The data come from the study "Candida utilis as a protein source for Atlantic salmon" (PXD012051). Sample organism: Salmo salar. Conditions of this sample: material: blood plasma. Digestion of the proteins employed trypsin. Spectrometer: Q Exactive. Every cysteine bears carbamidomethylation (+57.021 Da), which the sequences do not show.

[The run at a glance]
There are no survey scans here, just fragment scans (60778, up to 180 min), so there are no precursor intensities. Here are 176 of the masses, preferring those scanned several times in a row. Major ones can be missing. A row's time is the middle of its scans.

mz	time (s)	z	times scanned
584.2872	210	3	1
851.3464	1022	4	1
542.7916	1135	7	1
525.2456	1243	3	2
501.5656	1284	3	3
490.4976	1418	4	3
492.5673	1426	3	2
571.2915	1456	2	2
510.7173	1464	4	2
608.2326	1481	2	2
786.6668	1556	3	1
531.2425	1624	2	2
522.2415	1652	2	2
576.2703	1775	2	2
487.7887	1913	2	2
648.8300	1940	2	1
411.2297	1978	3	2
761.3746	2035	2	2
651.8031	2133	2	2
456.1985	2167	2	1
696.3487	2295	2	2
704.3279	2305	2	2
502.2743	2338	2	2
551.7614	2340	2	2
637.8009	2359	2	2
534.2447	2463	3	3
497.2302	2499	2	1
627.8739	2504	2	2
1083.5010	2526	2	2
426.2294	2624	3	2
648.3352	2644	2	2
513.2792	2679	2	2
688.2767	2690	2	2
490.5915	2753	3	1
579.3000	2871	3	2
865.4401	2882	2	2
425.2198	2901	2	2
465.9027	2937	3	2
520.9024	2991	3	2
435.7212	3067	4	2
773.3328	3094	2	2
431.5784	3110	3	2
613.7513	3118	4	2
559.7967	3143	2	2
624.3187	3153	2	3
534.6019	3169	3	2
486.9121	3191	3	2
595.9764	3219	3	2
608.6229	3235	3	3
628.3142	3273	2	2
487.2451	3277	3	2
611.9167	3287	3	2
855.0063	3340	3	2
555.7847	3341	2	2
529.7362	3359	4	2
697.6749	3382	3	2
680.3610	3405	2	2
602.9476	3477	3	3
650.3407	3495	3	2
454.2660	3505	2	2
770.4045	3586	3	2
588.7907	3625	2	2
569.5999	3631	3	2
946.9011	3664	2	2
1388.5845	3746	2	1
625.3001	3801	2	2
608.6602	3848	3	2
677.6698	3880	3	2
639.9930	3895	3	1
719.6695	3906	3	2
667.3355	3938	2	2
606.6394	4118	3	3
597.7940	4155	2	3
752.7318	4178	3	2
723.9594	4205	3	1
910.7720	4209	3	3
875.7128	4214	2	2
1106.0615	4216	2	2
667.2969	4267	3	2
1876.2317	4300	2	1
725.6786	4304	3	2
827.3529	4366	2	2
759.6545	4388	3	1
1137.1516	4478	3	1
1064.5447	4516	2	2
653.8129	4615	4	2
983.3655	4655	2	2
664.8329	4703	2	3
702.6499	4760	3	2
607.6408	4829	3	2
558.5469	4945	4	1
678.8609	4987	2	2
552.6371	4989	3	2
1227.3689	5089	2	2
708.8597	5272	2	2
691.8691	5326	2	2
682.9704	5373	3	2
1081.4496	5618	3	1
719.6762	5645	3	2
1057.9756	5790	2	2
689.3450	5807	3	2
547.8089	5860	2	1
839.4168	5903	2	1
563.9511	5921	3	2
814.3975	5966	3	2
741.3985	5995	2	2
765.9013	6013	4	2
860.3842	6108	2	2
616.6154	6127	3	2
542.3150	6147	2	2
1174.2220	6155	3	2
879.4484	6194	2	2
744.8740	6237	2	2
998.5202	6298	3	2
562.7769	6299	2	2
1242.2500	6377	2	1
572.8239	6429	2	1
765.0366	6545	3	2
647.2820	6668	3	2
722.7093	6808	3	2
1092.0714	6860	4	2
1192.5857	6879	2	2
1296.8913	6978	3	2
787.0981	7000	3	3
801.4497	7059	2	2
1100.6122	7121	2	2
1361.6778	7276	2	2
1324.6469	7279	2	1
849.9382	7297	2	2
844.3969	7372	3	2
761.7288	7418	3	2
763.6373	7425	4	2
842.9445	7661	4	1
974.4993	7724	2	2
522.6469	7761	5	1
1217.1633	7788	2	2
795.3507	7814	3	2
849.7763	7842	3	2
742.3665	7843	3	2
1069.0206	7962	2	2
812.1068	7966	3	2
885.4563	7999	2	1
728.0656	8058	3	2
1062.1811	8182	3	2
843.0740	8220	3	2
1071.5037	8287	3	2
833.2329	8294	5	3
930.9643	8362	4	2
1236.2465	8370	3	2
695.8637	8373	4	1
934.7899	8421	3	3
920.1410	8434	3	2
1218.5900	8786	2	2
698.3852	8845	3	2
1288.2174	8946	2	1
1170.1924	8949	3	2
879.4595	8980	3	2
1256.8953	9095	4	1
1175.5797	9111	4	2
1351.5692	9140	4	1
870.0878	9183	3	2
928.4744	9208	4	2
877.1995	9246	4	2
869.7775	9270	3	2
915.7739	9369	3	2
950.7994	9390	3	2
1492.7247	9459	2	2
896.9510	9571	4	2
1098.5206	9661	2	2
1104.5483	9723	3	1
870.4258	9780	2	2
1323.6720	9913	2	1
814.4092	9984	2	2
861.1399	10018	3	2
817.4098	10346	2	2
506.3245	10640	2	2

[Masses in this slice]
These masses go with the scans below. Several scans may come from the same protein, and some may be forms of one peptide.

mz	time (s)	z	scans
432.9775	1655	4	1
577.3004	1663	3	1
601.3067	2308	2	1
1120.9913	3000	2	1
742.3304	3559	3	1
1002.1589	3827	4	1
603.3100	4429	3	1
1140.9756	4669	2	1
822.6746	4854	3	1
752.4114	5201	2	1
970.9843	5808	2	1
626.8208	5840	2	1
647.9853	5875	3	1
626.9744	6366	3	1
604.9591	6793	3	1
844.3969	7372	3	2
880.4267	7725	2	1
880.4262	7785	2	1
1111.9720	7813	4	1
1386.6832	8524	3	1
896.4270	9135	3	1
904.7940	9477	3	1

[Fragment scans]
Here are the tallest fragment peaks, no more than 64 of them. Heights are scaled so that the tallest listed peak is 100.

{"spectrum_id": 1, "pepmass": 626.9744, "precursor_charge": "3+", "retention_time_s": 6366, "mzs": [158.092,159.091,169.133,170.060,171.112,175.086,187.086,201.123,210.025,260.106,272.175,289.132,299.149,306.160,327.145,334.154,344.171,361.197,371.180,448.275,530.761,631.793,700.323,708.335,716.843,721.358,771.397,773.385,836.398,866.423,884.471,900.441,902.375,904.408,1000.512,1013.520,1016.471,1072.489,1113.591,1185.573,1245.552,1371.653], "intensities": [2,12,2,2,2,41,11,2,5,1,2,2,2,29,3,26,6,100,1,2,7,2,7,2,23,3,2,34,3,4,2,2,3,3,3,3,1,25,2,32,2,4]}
Assigned peaks: y2 at 361.197; y7 at 904.408; y8^2+ at 530.761; y10^2+ at 631.793; y12^2+ at 716.843; y13^2+ at 773.385; y14^2+ at 866.423; b2 at 334.154; y1-NH3 at 158.092; y2-NH3 at 344.171; y10-NH3 at 1245.552; y12-NH3^2+ at 708.335; a2 at 306.160; internal IG at 171.112; internal LS at 201.123; imm. W at 159.091
Assignment: FWIGLSDRELEGDWR (99%)

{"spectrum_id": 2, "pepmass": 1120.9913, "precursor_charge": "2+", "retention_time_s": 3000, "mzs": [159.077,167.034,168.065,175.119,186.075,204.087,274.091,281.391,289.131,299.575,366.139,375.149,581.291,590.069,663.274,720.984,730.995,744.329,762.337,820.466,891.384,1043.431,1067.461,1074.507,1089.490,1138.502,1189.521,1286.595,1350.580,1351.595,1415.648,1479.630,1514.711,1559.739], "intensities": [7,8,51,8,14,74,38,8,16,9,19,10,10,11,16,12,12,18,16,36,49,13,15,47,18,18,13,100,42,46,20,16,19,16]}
Assigned peaks: y1 at 175.119; y9 at 1067.461; y10 at 1138.502; y12 at 1350.580; y13 at 1479.630; b2 at 159.077; b4 at 375.149; b6 at 663.274; b7 at 762.337; b8 at 891.384; y10-CH4SO at 1074.507; y12-CH4SO at 1286.595; b7-H2O at 744.329; y12 isotope at 1351.595
Assignment: SAESCKVEPDAGPCFGM[Oxidation]VQR (90%)

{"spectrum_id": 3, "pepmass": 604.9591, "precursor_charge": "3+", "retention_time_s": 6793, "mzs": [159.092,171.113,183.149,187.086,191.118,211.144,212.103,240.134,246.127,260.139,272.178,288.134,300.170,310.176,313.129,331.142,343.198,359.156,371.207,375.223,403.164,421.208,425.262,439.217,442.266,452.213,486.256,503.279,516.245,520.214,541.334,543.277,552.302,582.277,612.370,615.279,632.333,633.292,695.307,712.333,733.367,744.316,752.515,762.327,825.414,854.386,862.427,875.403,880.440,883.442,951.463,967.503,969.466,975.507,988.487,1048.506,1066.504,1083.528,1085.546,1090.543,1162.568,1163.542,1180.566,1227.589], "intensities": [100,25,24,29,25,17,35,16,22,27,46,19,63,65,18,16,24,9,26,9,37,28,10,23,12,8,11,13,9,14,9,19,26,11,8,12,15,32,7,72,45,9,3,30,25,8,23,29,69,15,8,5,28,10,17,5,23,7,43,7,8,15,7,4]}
Assigned peaks: y2 at 310.176; y3 at 439.217; y4 at 552.302; y5 at 712.333; y6 at 825.414; y8 at 969.466; y10 at 1180.566; b2 at 300.170; b3 at 371.207; y3-H2O at 421.208; y5-NH3 at 695.307; y8-H2O at 951.463; y10-NH3 at 1163.542; y10-NH3^2+ at 582.277; a2 at 272.178; internal GL at 171.113; internal PN at 212.103; internal GLC at 331.142; internal CLE at 403.164; internal LCLE at 516.245; internal WAFD at 520.214; imm. W at 159.092
Assignment: IWAFDPNSGLCLEYK (99%)

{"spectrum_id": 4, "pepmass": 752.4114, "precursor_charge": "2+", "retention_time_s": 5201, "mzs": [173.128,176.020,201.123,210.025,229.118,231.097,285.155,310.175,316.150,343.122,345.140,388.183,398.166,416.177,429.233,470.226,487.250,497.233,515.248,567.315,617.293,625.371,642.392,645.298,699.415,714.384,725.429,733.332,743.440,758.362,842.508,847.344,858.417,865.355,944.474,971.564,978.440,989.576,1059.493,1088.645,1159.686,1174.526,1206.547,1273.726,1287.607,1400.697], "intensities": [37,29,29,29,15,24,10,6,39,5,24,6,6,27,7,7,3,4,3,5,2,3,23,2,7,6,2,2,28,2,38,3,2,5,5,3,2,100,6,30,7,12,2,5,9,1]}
Assigned peaks: y6 at 642.392; y7 at 743.440; y8 at 842.508; y9 at 989.576; y10 at 1088.645; y11 at 1159.686; y12 at 1273.726; b2 at 231.097; b3 at 345.140; b4 at 416.177; b5 at 515.248; y6-NH3 at 625.371; y7-H2O at 725.429; y9-H2O at 971.564; b4-H2O at 398.166; b5-H2O at 497.233; a4 at 388.183; a5 at 487.250; internal VT-CO at 173.128; internal VT at 201.123; internal NAV at 285.155
Assignment: TENAVFVTPAVLSR (99%)

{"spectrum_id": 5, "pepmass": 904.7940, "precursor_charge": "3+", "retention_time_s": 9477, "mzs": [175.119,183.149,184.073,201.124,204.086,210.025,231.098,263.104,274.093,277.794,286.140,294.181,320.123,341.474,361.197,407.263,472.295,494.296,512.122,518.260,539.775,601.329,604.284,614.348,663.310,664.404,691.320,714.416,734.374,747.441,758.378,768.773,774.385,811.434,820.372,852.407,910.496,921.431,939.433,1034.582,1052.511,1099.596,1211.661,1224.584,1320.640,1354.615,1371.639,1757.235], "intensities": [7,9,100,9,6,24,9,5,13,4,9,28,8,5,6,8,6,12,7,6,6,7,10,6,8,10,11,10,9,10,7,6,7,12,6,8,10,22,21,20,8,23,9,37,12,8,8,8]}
Assigned peaks: y2 at 294.181; y3 at 407.263; y4 at 494.296; y6 at 664.404; y7 at 811.434; y8 at 910.496; b5 at 604.284; b6 at 691.320; b8 at 939.433; b9 at 1052.511; b11 at 1224.584; b12 at 1371.639; y7-CH4SO at 747.441; y10-CH4SO at 1034.582; b7-H2O at 820.372; b8-H2O at 921.431; internal IGD at 286.140; internal GDF at 320.123
Assignment: GVYHFSFTIGDFLQSTVM[Oxidation]GLSLFK via the M+2 peak (98%)

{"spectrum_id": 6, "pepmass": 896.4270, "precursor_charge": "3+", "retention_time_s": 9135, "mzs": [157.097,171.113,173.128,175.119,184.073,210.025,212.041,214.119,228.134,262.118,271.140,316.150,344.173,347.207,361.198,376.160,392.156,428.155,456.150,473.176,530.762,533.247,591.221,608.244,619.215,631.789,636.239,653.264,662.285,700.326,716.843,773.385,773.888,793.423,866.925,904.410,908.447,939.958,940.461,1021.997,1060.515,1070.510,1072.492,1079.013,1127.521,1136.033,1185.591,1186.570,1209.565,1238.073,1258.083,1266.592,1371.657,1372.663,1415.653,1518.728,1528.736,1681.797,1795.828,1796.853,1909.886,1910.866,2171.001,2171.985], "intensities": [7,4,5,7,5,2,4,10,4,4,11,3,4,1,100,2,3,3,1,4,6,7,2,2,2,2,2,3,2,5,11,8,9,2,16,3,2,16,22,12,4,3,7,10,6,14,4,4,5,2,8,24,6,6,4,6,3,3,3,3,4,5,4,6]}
Against scan 1, this peptide measures about 808.36 Da heavier. Shared peaks include that scan's y2, y7, y8^2+, y10^2+, y12^2+ and y13^2+.
Assigned peaks: y1 at 175.119; y2 at 361.198; y4 at 533.247; y5 at 662.285; y7 at 904.410; y8 at 1060.515; y8^2+ at 530.762; y10^2+ at 631.789; y12^2+ at 716.843; y13^2+ at 773.385; y15^2+ at 939.958; b1 at 157.097; b2 at 214.119; b3 at 271.140; y2-NH3 at 344.173; y12-NH3 at 1415.653; y13-NH3 at 1528.736; internal IG at 171.113; internal FN at 262.118; internal LSD at 316.150; internal FNN at 376.160; internal NNY at 392.156; y13^2+ isotope at 773.888; y15^2+ isotope at 940.461
Assignment: [Carbamyl]-IGGFNNYFWIGLSDRELEGDWR (85%)

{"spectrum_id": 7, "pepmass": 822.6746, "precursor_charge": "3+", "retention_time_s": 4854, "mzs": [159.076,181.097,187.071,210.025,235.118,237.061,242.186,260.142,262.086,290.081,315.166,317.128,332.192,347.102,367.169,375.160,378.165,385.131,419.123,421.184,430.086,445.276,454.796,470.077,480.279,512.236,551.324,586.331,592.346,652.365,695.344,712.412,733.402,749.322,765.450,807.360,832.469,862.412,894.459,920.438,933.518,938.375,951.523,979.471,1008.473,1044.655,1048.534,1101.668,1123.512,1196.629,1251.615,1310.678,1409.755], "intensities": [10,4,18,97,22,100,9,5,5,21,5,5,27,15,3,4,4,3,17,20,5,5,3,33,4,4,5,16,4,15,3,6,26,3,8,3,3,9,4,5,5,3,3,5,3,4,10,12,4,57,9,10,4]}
Assigned peaks: y3 at 332.192; y4 at 445.276; y5 at 592.346; y10 at 1123.512; y11 at 1251.615; b2 at 187.071; b3 at 347.102; y3-NH3 at 315.166; a2 at 159.076
Assignment: GECEEYCGVMKDGETEFLKAN (90%)

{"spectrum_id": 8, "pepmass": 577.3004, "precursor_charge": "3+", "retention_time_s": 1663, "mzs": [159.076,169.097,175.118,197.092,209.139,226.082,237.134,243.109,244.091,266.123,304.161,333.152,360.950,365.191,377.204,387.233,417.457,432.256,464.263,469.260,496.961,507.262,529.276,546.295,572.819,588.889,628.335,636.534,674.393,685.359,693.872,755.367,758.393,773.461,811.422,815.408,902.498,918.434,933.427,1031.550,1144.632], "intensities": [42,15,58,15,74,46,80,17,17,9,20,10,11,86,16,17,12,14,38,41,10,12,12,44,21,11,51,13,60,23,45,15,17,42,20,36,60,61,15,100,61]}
Assigned peaks: y1 at 175.118; y2 at 304.161; y3 at 432.256; y4 at 546.295; y5 at 674.393; y6 at 773.461; y6^2+ at 387.233; y7 at 902.498; y8 at 1031.550; y9 at 1144.632; y9^2+ at 572.819; y11^2+ at 693.872; y12^2+ at 758.393; y13^2+ at 815.408; y4-NH3 at 529.276; y10-NH3^2+ at 628.335; y11-NH3^2+ at 685.359; b2-NH3 at 197.092; internal NE-H2O at 226.082; internal NQ at 243.109; internal NE at 244.091
Assignment: VNENQLEEVKNKER via the M+1 peak (99%)

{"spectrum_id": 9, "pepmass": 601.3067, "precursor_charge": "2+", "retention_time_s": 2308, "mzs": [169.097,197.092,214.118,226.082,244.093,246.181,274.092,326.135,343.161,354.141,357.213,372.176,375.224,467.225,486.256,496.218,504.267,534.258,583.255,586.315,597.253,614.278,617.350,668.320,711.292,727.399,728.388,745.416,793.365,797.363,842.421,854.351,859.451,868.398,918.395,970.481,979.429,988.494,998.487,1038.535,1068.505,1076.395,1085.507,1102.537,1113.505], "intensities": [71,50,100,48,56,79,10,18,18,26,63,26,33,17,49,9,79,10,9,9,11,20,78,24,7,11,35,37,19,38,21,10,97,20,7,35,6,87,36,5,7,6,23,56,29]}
Assigned peaks: y2 at 246.181; y3 at 375.224; y4 at 504.267; y5 at 617.350; y6 at 745.416; y7 at 859.451; y8 at 988.494; y9 at 1102.537; b2 at 214.118; b3 at 343.161; y3-H2O at 357.213; y4-H2O at 486.256; y6-H2O at 727.399; y6-NH3 at 728.388; y7-NH3 at 842.421; y8-H2O at 970.481; y9-NH3 at 1085.507; b2-NH3 at 197.092; b3-NH3 at 326.135; internal NE-H2O at 226.082; internal NE at 244.093; internal LEE at 372.176
Assignment: VNENQLEEVK (99%)

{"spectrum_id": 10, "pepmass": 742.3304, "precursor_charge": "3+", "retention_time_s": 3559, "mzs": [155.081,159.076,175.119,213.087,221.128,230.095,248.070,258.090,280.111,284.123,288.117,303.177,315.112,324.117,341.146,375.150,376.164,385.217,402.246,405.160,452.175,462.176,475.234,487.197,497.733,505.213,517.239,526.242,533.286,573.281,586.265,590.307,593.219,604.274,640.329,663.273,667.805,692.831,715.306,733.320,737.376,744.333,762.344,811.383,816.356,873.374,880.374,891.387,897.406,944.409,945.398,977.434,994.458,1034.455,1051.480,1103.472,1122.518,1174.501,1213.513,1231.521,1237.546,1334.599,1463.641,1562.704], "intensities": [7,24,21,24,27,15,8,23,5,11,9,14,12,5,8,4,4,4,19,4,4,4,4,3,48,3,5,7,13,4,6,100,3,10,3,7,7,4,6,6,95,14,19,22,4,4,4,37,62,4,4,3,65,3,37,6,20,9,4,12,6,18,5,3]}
Compared with scan 2, the neutral mass is about 16.00 Da lighter. The peaks in common include scan 2's b2, b4, b6, b7, b8 and y1. Shifted by that mass: that scan's y9 to 1051.480, y10 to 1122.518, y12 to 1334.599, y13 to 1463.641.
Assigned peaks: y1 at 175.119; y2 at 303.177; y3 at 402.246; y4 at 533.286; y5 at 590.307; y6 at 737.376; y7 at 897.406; y8 at 994.458; y8^2+ at 497.733; y9 at 1051.480; y9^2+ at 526.242; y10 at 1122.518; y11 at 1237.546; y12 at 1334.599; y12^2+ at 667.805; y13 at 1463.641; y14 at 1562.704; b2 at 159.076; b3 at 288.117; b4 at 375.150; b6 at 663.273; b7 at 762.344; b8 at 891.387; b10 at 1103.472; b11 at 1174.501; b12 at 1231.521; y3-NH3 at 385.217; y5-NH3 at 573.281; y7-NH3 at 880.374; y8-NH3 at 977.434; y9-NH3 at 1034.455; b7-H2O at 744.333; b8-H2O at 873.374; b12-H2O at 1213.513; internal GP at 155.081; internal PD at 213.087; internal PC-CO at 230.095; internal SC at 248.070; internal PC at 258.090; internal PDA at 284.123; internal GPC at 315.112; internal PDAG at 341.146; internal SCK at 376.164; internal PCF at 405.160; internal SCKV at 475.234; internal PCFGM at 593.219
Assignment: SAESCKVEPDAGPCFGMVQR (99%)

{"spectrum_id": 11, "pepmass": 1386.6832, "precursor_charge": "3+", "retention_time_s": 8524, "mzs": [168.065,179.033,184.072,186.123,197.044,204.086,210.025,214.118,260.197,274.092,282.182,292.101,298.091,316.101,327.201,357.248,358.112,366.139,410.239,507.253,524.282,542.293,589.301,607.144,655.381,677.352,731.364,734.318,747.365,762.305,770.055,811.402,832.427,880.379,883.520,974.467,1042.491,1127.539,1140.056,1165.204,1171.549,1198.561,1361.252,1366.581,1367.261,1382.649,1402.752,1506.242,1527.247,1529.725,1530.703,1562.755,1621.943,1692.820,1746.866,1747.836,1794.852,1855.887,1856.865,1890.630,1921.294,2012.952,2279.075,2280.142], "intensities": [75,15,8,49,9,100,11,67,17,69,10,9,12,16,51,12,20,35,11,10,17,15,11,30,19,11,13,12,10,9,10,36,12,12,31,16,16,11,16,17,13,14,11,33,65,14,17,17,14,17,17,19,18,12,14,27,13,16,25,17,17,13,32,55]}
Assigned peaks: y8 at 811.402; y9 at 974.467; y12 at 1382.649; y13 at 1529.725; y20 at 2279.075; y20^2+ at 1140.056; b2 at 214.118; b3 at 327.201; b5 at 542.293; b6 at 655.381; y35-H2O^2+ at 1855.887; y38-NH3^2+ at 2012.952; b4-H2O at 410.239; b5-H2O at 524.282; a2 at 186.123; internal PSTGVF at 589.301
Assignment: NVITNIGSAYNPSTGVFAAPVAGVYYFNFFYHAGGNEVK via the M+2 peak (45%); NVITNIGSAYN[Deamidated]PSTGVFAAPVAGVYYFNFFYHAGGNEVK via the M+1 peak (10%)

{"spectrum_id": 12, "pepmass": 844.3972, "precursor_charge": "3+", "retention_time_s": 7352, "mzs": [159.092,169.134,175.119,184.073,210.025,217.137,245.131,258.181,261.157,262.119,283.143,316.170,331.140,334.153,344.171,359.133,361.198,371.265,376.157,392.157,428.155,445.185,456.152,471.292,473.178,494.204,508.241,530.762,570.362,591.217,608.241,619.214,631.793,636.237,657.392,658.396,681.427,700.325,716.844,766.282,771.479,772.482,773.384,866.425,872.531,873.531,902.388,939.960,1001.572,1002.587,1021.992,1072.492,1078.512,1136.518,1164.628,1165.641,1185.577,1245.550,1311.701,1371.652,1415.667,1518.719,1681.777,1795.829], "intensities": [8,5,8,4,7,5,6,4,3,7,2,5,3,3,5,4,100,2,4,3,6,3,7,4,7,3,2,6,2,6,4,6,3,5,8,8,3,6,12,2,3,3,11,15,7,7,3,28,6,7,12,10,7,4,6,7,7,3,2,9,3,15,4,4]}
Against scan 1, this peptide measures about 652.27 Da heavier. Recurring here: that scan's y2, y8^2+, y10^2+, y12^2+, y13^2+ and y14^2+.
Assigned peaks: y1 at 175.119; y2 at 361.198; y8^2+ at 530.762; y10^2+ at 631.793; y12^2+ at 716.844; y13^2+ at 773.384; y14^2+ at 866.425; y15^2+ at 939.960; y17^2+ at 1078.512; b3 at 262.119; b4 at 376.157; y2-NH3 at 344.171; y10-NH3 at 1245.550; y12-NH3 at 1415.667; b4-NH3 at 359.133; b5-NH3 at 473.178; b6-NH3 at 636.237; internal FW at 334.153; internal NNY at 392.157; imm. W at 159.092
Assignment: GGFNNYFWIGLSDRELEGDWR (99%)

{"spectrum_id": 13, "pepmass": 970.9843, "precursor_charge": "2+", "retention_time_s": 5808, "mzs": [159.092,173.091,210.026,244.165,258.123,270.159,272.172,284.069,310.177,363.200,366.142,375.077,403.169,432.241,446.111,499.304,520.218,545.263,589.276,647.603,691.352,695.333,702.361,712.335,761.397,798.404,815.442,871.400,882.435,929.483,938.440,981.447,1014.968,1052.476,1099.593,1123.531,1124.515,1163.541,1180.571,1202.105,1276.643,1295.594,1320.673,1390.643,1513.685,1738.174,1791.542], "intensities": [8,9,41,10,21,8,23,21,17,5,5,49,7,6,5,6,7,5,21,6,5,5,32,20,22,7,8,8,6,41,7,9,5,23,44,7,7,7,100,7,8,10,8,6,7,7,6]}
Against scan 3, this peptide measures about 128.10 Da heavier. Recurring here: that scan's y2, y5 and y10. Moved by the same mass: that scan's b3 to 499.304 (b4 here).
Assigned peaks: y2 at 310.177; y5 at 712.335; y7 at 882.435; y10 at 1180.571; y11 at 1295.594; y13 at 1513.685; b4 at 499.304; b6 at 761.397; b12^2+ at 695.333; y10-NH3 at 1163.541; internal WAFD at 520.218; imm. W at 159.092
Assignment: KIWAFDPNSGLCLEYK (99%)

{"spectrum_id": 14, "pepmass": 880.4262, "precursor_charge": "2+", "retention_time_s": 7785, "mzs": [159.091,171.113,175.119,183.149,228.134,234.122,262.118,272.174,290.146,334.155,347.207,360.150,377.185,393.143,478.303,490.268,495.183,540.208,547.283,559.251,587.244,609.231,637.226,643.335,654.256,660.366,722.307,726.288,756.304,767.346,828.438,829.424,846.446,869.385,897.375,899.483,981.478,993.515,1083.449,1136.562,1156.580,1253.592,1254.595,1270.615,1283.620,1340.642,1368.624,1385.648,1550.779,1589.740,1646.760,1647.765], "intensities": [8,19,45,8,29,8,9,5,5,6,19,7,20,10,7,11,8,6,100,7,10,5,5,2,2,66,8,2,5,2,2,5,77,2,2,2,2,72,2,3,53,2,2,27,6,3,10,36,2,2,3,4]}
Assigned peaks: y1 at 175.119; y2 at 290.146; y5 at 547.283; y6 at 660.366; y7 at 846.446; y8 at 993.515; y9 at 1156.580; y10 at 1270.615; y11 at 1385.648; y13 at 1589.740; y14 at 1646.760; b2 at 171.113; b3 at 228.134; y3-NH3 at 360.150; y6-NH3 at 643.335; y7-H2O at 828.438; y7-NH3 at 829.424; y10-NH3 at 1253.592; y11-NH3 at 1368.624; b6-NH3 at 587.244; b8-NH3 at 897.375; b9-NH3 at 1083.449; internal GGF at 262.118; internal FW at 334.155; internal N[Deamidated]NY at 393.143; internal FN[Deamidated]NY at 540.208; imm. W at 159.091; y10-NH3 isotope at 1254.595; y14 isotope at 1647.765
Assignment: IGGFN[Deamidated]NYFWIGLSDR (98%)

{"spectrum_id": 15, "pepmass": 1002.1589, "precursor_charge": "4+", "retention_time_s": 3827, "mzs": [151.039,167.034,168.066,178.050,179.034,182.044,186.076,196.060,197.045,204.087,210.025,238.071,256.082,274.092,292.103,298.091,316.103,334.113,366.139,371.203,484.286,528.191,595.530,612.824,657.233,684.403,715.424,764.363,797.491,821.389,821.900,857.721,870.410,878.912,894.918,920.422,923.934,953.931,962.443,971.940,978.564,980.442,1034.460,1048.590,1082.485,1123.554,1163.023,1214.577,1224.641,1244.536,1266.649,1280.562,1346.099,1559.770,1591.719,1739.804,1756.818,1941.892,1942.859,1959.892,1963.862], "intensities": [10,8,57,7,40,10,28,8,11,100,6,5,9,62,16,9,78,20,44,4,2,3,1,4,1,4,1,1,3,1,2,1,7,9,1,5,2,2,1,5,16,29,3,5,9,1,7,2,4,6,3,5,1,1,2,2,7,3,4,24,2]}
Assigned peaks: y3 at 371.203; y4 at 484.286; y6 at 684.403; y7 at 797.491; y10 at 1048.590; y12 at 1266.649; y14^2+ at 764.363; y15^2+ at 821.389; ox HexNAc-2H2O at 168.066; ox HexNAc-H2O at 186.076; ox HexNAc at 204.087; ox NeuAc-H2O at 274.092; ox NeuAc at 292.103; ox HexHexNAc at 366.139; ox Hex2HexNAc at 528.191; ox HexHexNAcNeuAc at 657.233; Y0^2+ at 878.912; Y1^2+ at 980.442; Y3^2+ at 1163.023; Y0 at 1756.818; Y1 at 1959.892
Assignment: DNCTSMGGHLSILHSK, glycosylated (about 2247 Da of glycan, composition uncertain), taking the precursor as the M+2 isotope peak (90%)

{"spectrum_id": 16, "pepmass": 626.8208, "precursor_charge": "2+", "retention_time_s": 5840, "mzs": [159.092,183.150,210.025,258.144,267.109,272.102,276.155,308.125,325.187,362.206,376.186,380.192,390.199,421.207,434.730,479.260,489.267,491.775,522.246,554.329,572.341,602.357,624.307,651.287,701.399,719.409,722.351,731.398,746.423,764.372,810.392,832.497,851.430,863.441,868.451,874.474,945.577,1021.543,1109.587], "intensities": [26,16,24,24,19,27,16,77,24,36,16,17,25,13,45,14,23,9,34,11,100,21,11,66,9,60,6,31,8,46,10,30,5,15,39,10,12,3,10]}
Assigned peaks: y2 at 276.155; y3 at 390.199; y4 at 489.267; y5 at 602.357; y6 at 731.398; y7 at 868.451; y7^2+ at 434.730; b2 at 272.102; b4 at 522.246; b5 at 651.287; b6 at 764.372; b7 at 863.441; y2-H2O at 258.144; y7-NH3 at 851.430; internal HE at 267.109; internal LHE at 380.192; internal HELV at 479.260; imm. W at 159.092
Assignment: [Formyl]-GWLHELVNEK (90%)

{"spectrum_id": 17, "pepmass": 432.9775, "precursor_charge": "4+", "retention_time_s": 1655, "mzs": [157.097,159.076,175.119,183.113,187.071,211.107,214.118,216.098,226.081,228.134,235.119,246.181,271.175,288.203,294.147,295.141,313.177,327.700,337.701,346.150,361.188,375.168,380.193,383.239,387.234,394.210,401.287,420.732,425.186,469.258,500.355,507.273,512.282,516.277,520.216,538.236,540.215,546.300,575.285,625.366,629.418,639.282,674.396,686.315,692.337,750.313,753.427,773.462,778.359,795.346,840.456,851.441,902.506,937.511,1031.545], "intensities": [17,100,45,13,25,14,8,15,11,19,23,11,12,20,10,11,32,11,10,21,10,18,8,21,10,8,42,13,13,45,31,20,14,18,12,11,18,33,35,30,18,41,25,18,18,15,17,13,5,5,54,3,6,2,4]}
Against scan 9, the neutral mass is about 527.28 Da heavier. Shared peaks include that scan's b2. Moved by the same mass: scan 9's y2 to 773.462 (y6 here), y3 to 902.506 (y7 here), y4 to 1031.545 (y8 here).
Assigned peaks: y1 at 175.119; y4 at 546.300; y5 at 674.396; y5^2+ at 337.701; y6 at 773.462; y6^2+ at 387.234; y7 at 902.506; y8 at 1031.545; y8^2+ at 516.277; b2 at 214.118; y8-H2O^2+ at 507.273
Assignment: VNENQLEEVKNKER (99%)

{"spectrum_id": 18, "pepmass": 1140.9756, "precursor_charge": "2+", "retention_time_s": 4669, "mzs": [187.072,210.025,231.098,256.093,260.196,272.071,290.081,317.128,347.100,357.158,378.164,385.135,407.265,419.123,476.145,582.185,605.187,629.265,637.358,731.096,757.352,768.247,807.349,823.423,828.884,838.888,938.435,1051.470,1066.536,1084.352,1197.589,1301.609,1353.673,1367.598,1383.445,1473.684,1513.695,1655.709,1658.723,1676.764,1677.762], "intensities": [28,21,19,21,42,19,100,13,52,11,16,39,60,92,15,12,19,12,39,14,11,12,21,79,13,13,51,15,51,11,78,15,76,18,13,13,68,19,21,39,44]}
Against scan 7, the neutral mass is about 185.07 Da lighter. Shared peaks include scan 7's b2 and b3. Shifted by that mass: that scan's y10 to 938.435 (y8 here), y11 to 1066.536 (y9 here).
Assigned peaks: y2 at 260.196; y3 at 407.265; y5 at 637.358; y7 at 823.423; y8 at 938.435; y9 at 1066.536; y10 at 1197.589; y12 at 1353.673; y13 at 1513.695; y13^2+ at 757.352; y14 at 1676.764; y14^2+ at 838.888; b2 at 187.072; b3 at 347.100; b4 at 476.145; b5 at 605.187; b6 at 768.247; b9 at 1084.352; y14-H2O at 1658.723; internal ET at 231.098; internal EC-H2O at 272.071; internal EC at 290.081; internal CGV at 317.128; internal TEF at 378.164; internal ECE at 419.123; internal CEEY at 582.185; y14 isotope at 1677.762
Assignment: GECEEYCGVMKDGETEFLK (99%)

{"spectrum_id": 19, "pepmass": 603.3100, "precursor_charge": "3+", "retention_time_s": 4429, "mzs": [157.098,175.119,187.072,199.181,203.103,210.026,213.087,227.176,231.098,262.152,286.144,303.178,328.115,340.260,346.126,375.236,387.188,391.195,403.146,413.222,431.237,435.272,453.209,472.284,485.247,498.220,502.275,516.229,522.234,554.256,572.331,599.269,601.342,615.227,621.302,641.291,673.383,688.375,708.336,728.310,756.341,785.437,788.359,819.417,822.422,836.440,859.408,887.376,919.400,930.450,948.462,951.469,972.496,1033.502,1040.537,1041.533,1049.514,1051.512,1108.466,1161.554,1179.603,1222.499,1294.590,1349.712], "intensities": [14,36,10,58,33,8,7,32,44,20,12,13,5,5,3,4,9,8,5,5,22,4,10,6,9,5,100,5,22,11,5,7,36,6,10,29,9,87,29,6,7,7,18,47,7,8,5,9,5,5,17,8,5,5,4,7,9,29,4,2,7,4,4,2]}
Assigned peaks: y1 at 175.119; y2 at 262.152; y3 at 391.195; y4 at 522.234; y5 at 621.302; y6 at 708.336; y9 at 1051.512; y10 at 1179.603; y12 at 1349.712; b2 at 231.098; b5 at 516.229; y9-H2O at 1033.502; b2-H2O at 213.087; b5-H2O at 498.220; b9-H2O^2+ at 485.247; a2 at 203.103
Assignment: TEVEGLKTEISVMESR (99%)

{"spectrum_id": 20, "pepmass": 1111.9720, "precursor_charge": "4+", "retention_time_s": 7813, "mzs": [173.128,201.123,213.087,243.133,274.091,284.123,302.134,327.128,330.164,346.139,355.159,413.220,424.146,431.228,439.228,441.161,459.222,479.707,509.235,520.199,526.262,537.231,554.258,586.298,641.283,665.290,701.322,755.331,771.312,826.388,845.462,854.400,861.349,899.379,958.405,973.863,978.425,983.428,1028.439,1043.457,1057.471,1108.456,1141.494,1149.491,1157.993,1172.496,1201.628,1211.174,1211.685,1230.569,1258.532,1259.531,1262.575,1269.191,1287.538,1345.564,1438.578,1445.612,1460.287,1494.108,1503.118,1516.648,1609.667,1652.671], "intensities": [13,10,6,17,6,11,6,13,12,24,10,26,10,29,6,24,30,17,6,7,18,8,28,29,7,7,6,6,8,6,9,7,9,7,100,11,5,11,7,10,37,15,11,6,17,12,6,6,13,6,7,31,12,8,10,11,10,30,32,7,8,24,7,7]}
Assigned peaks: y3 at 439.228; y4 at 586.298; y5 at 701.322; y6 at 861.349; y7 at 958.405; y7^2+ at 479.707; y8 at 1057.471; y9 at 1172.496; y10 at 1259.531; y11 at 1445.612; y12 at 1516.648; y16^2+ at 978.425; y18^2+ at 1108.456; y19^2+ at 1157.993; y21^2+ at 1287.538; y29^2+ at 1652.671; b3 at 346.139; b4 at 459.222; a4 at 431.228; internal SL-CO at 173.128; internal SL at 201.123; internal PD at 213.087; internal LE at 243.133; internal SDV-H2O at 284.123; internal SDV at 302.134; internal PDN at 327.128; internal SLE at 330.164; internal PDNNI at 554.258; internal PDNNIS at 641.283
Assignment: [Gln->pyro-Glu]-QFSLEPDNNISGGVEGEDCVVMESNTHAWSDVPCDFTYR (90%)

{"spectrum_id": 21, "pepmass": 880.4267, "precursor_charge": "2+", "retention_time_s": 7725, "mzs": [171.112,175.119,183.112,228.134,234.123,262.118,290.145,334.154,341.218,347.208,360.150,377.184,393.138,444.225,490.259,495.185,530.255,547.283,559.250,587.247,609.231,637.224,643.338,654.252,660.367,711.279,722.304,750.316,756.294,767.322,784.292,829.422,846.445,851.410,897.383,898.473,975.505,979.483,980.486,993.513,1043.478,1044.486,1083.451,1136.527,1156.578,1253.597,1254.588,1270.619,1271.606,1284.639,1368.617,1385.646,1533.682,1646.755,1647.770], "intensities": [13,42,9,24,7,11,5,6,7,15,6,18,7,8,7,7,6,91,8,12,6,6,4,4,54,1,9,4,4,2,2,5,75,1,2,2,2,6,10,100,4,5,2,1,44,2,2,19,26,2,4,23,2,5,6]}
The same precursor as scan 14. A modification may sit on another residue here, which would move the fragments between the two sites. The peaks in common include scan 14's y2, y5, y6, y7, y8, y9, y11 and y14.
Assigned peaks: y1 at 175.119; y2 at 290.145; y4 at 490.259; y5 at 547.283; y6 at 660.367; y7 at 846.445; y8 at 993.513; y9 at 1156.578; y10 at 1271.606; y11 at 1385.646; y14 at 1646.755; b2 at 171.112; b3 at 228.134; y3-NH3 at 360.150; y5-NH3 at 530.255; y6-NH3 at 643.338; y7-NH3 at 829.422; y8-H2O at 975.505; y10-H2O at 1253.597; y10-NH3 at 1254.588; y11-NH3 at 1368.617; b6-NH3 at 587.247; b8-NH3 at 897.383; b9-NH3 at 1083.451; internal FN-CO at 234.123; internal FN at 262.118; internal FW at 334.154; internal NN[Deamidated]Y at 393.138; y14 isotope at 1647.770
Assignment: IGGFNN[Deamidated]YFWIGLSDR (50%); IGGFN[Deamidated]NYFWIGLSDR (50%)

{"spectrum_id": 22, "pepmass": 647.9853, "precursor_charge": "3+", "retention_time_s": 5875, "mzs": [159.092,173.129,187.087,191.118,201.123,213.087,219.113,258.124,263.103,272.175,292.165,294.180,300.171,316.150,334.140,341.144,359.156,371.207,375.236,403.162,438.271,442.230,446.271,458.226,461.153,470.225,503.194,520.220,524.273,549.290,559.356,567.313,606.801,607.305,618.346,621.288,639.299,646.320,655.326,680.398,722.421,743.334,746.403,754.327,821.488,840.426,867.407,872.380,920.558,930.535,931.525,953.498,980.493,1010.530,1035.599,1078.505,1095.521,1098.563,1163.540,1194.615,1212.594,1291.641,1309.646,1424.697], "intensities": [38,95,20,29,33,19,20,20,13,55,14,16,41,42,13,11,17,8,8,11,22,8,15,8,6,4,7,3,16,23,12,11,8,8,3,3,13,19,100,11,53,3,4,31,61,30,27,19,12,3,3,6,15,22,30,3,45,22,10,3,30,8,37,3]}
Against scan 3, this peptide measures about 129.08 Da heavier. The peaks in common include scan 3's b2 and b3. Moved by the same mass: scan 3's y10 to 1309.646 (y11 here).
Assigned peaks: y3 at 438.271; y4 at 567.313; y5 at 680.398; y6 at 840.426; y8 at 1010.530; y9^2+ at 549.290; y10 at 1212.594; y10^2+ at 606.801; y11 at 1309.646; y11^2+ at 655.326; b2 at 300.171; b3 at 371.207; y11-H2O at 1291.641; y11-H2O^2+ at 646.320; a2 at 272.175; internal AFD at 334.140; internal CLE at 403.162; internal PN[Deamidated]SGL at 470.225; internal WAFD at 520.220; imm. W at 159.092; y10^2+ isotope at 607.305
Assignment: IWAFDPN[Deamidated]SGLCLEYKK (98%)

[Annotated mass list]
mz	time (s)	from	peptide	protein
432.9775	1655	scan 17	VNENQLEEVKNKER	Complement C1q subcomponent subunit B (A0A1S3QRS8)
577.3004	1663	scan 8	VNENQLEEVKNKER via the M+1 peak	Complement C1q subcomponent subunit B (A0A1S3QRS8)
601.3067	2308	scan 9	VNENQLEEVK	Complement C1q subcomponent subunit B (A0A1S3QRS8)
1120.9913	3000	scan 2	SAESCKVEPDAGPCFGM[Oxidation]VQR	AMBP
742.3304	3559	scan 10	SAESCKVEPDAGPCFGMVQR	AMBP
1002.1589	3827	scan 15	DNCTSMGGHLSILHSK carrying about 2247 Da of N-glycan of unsettled composition, taking the precursor as the M+2 isotope peak	C type lectin receptor B isoform X1 (A0ABM3ERE1)
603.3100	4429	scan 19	TEVEGLKTEISVMESR	Complement C1q-like protein 2 (A0A1S3LRM2)
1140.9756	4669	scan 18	GECEEYCGVMKDGETEFLK	AMBP
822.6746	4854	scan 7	GECEEYCGVMKDGETEFLKAN	AMBP
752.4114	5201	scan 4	TENAVFVTPAVLSR	Complement C1q-like protein 2 (A0A1S3LRM2)
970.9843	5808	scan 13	KIWAFDPNSGLCLEYK	AMBP
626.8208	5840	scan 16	[Formyl]-GWLHELVNEK	C type lectin receptor B isoform X1 (A0ABM3ERE1)
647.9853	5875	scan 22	IWAFDPN[Deamidated]SGLCLEYKK	AMBP
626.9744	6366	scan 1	FWIGLSDRELEGDWR	C type lectin receptor B isoform X1 (A0ABM3ERE1)
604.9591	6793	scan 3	IWAFDPNSGLCLEYK	AMBP
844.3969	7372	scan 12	GGFNNYFWIGLSDRELEGDWR	C type lectin receptor B isoform X1 (A0ABM3ERE1)
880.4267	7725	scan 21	IGGFNN[Deamidated]YFWIGLSDR (site uncertain)	C type lectin receptor B isoform X1 (A0ABM3ERE1)
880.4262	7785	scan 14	IGGFN[Deamidated]NYFWIGLSDR	C type lectin receptor B isoform X1 (A0ABM3ERE1)
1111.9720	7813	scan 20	[Gln->pyro-Glu]-QFSLEPDNNISGGVEGEDCVVMESNTHAWSDVPCDFTYR	C type lectin receptor B isoform X1 (A0ABM3ERE1)
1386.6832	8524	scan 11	NVITNIGSAYNPSTGVFAAPVAGVYYFNFFYHAGGNEVK via the M+2 peak (only a guess)	Complement C1q subcomponent subunit B (A0A1S3QRS8), if the peptide is right
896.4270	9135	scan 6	[Carbamyl]-IGGFNNYFWIGLSDRELEGDWR	C type lectin receptor B isoform X1 (A0ABM3ERE1)
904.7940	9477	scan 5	GVYHFSFTIGDFLQSTVM[Oxidation]GLSLFK via the M+2 peak	Complement C1q-like protein 2 (A0A1S3LRM2)

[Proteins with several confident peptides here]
- Scans 1, 6, 12, 14, 15, 16, 20 and 21: 7 peptides of C type lectin receptor B isoform X1 (LOC100136447, A0ABM3ERE1). These scans cover residues 116-125, 141-156, 169-190 and 204-242 of its 255 residues.
- Scans 2, 3, 7, 10, 13, 18 and 22: 6 peptides of Protein AMBP (AMBP, B5XD04). These scans cover residues 233-252, 307-323 and 337-357 of its 357 residues.
- Scans 4, 5 and 19: 3 peptides of Complement C1q-like protein 2 (LOC106568124, A0A1S3LRM2). These scans cover residues 73-88, 101-114 and 182-205 of its 267 residues.
- Scans 8, 9 and 17: 2 peptides of Complement C1q subcomponent subunit B (LOC106597563, A0A1S3QRS8). These scans cover residues 77-90 of its 224 residues. Scan 11 may belong here too.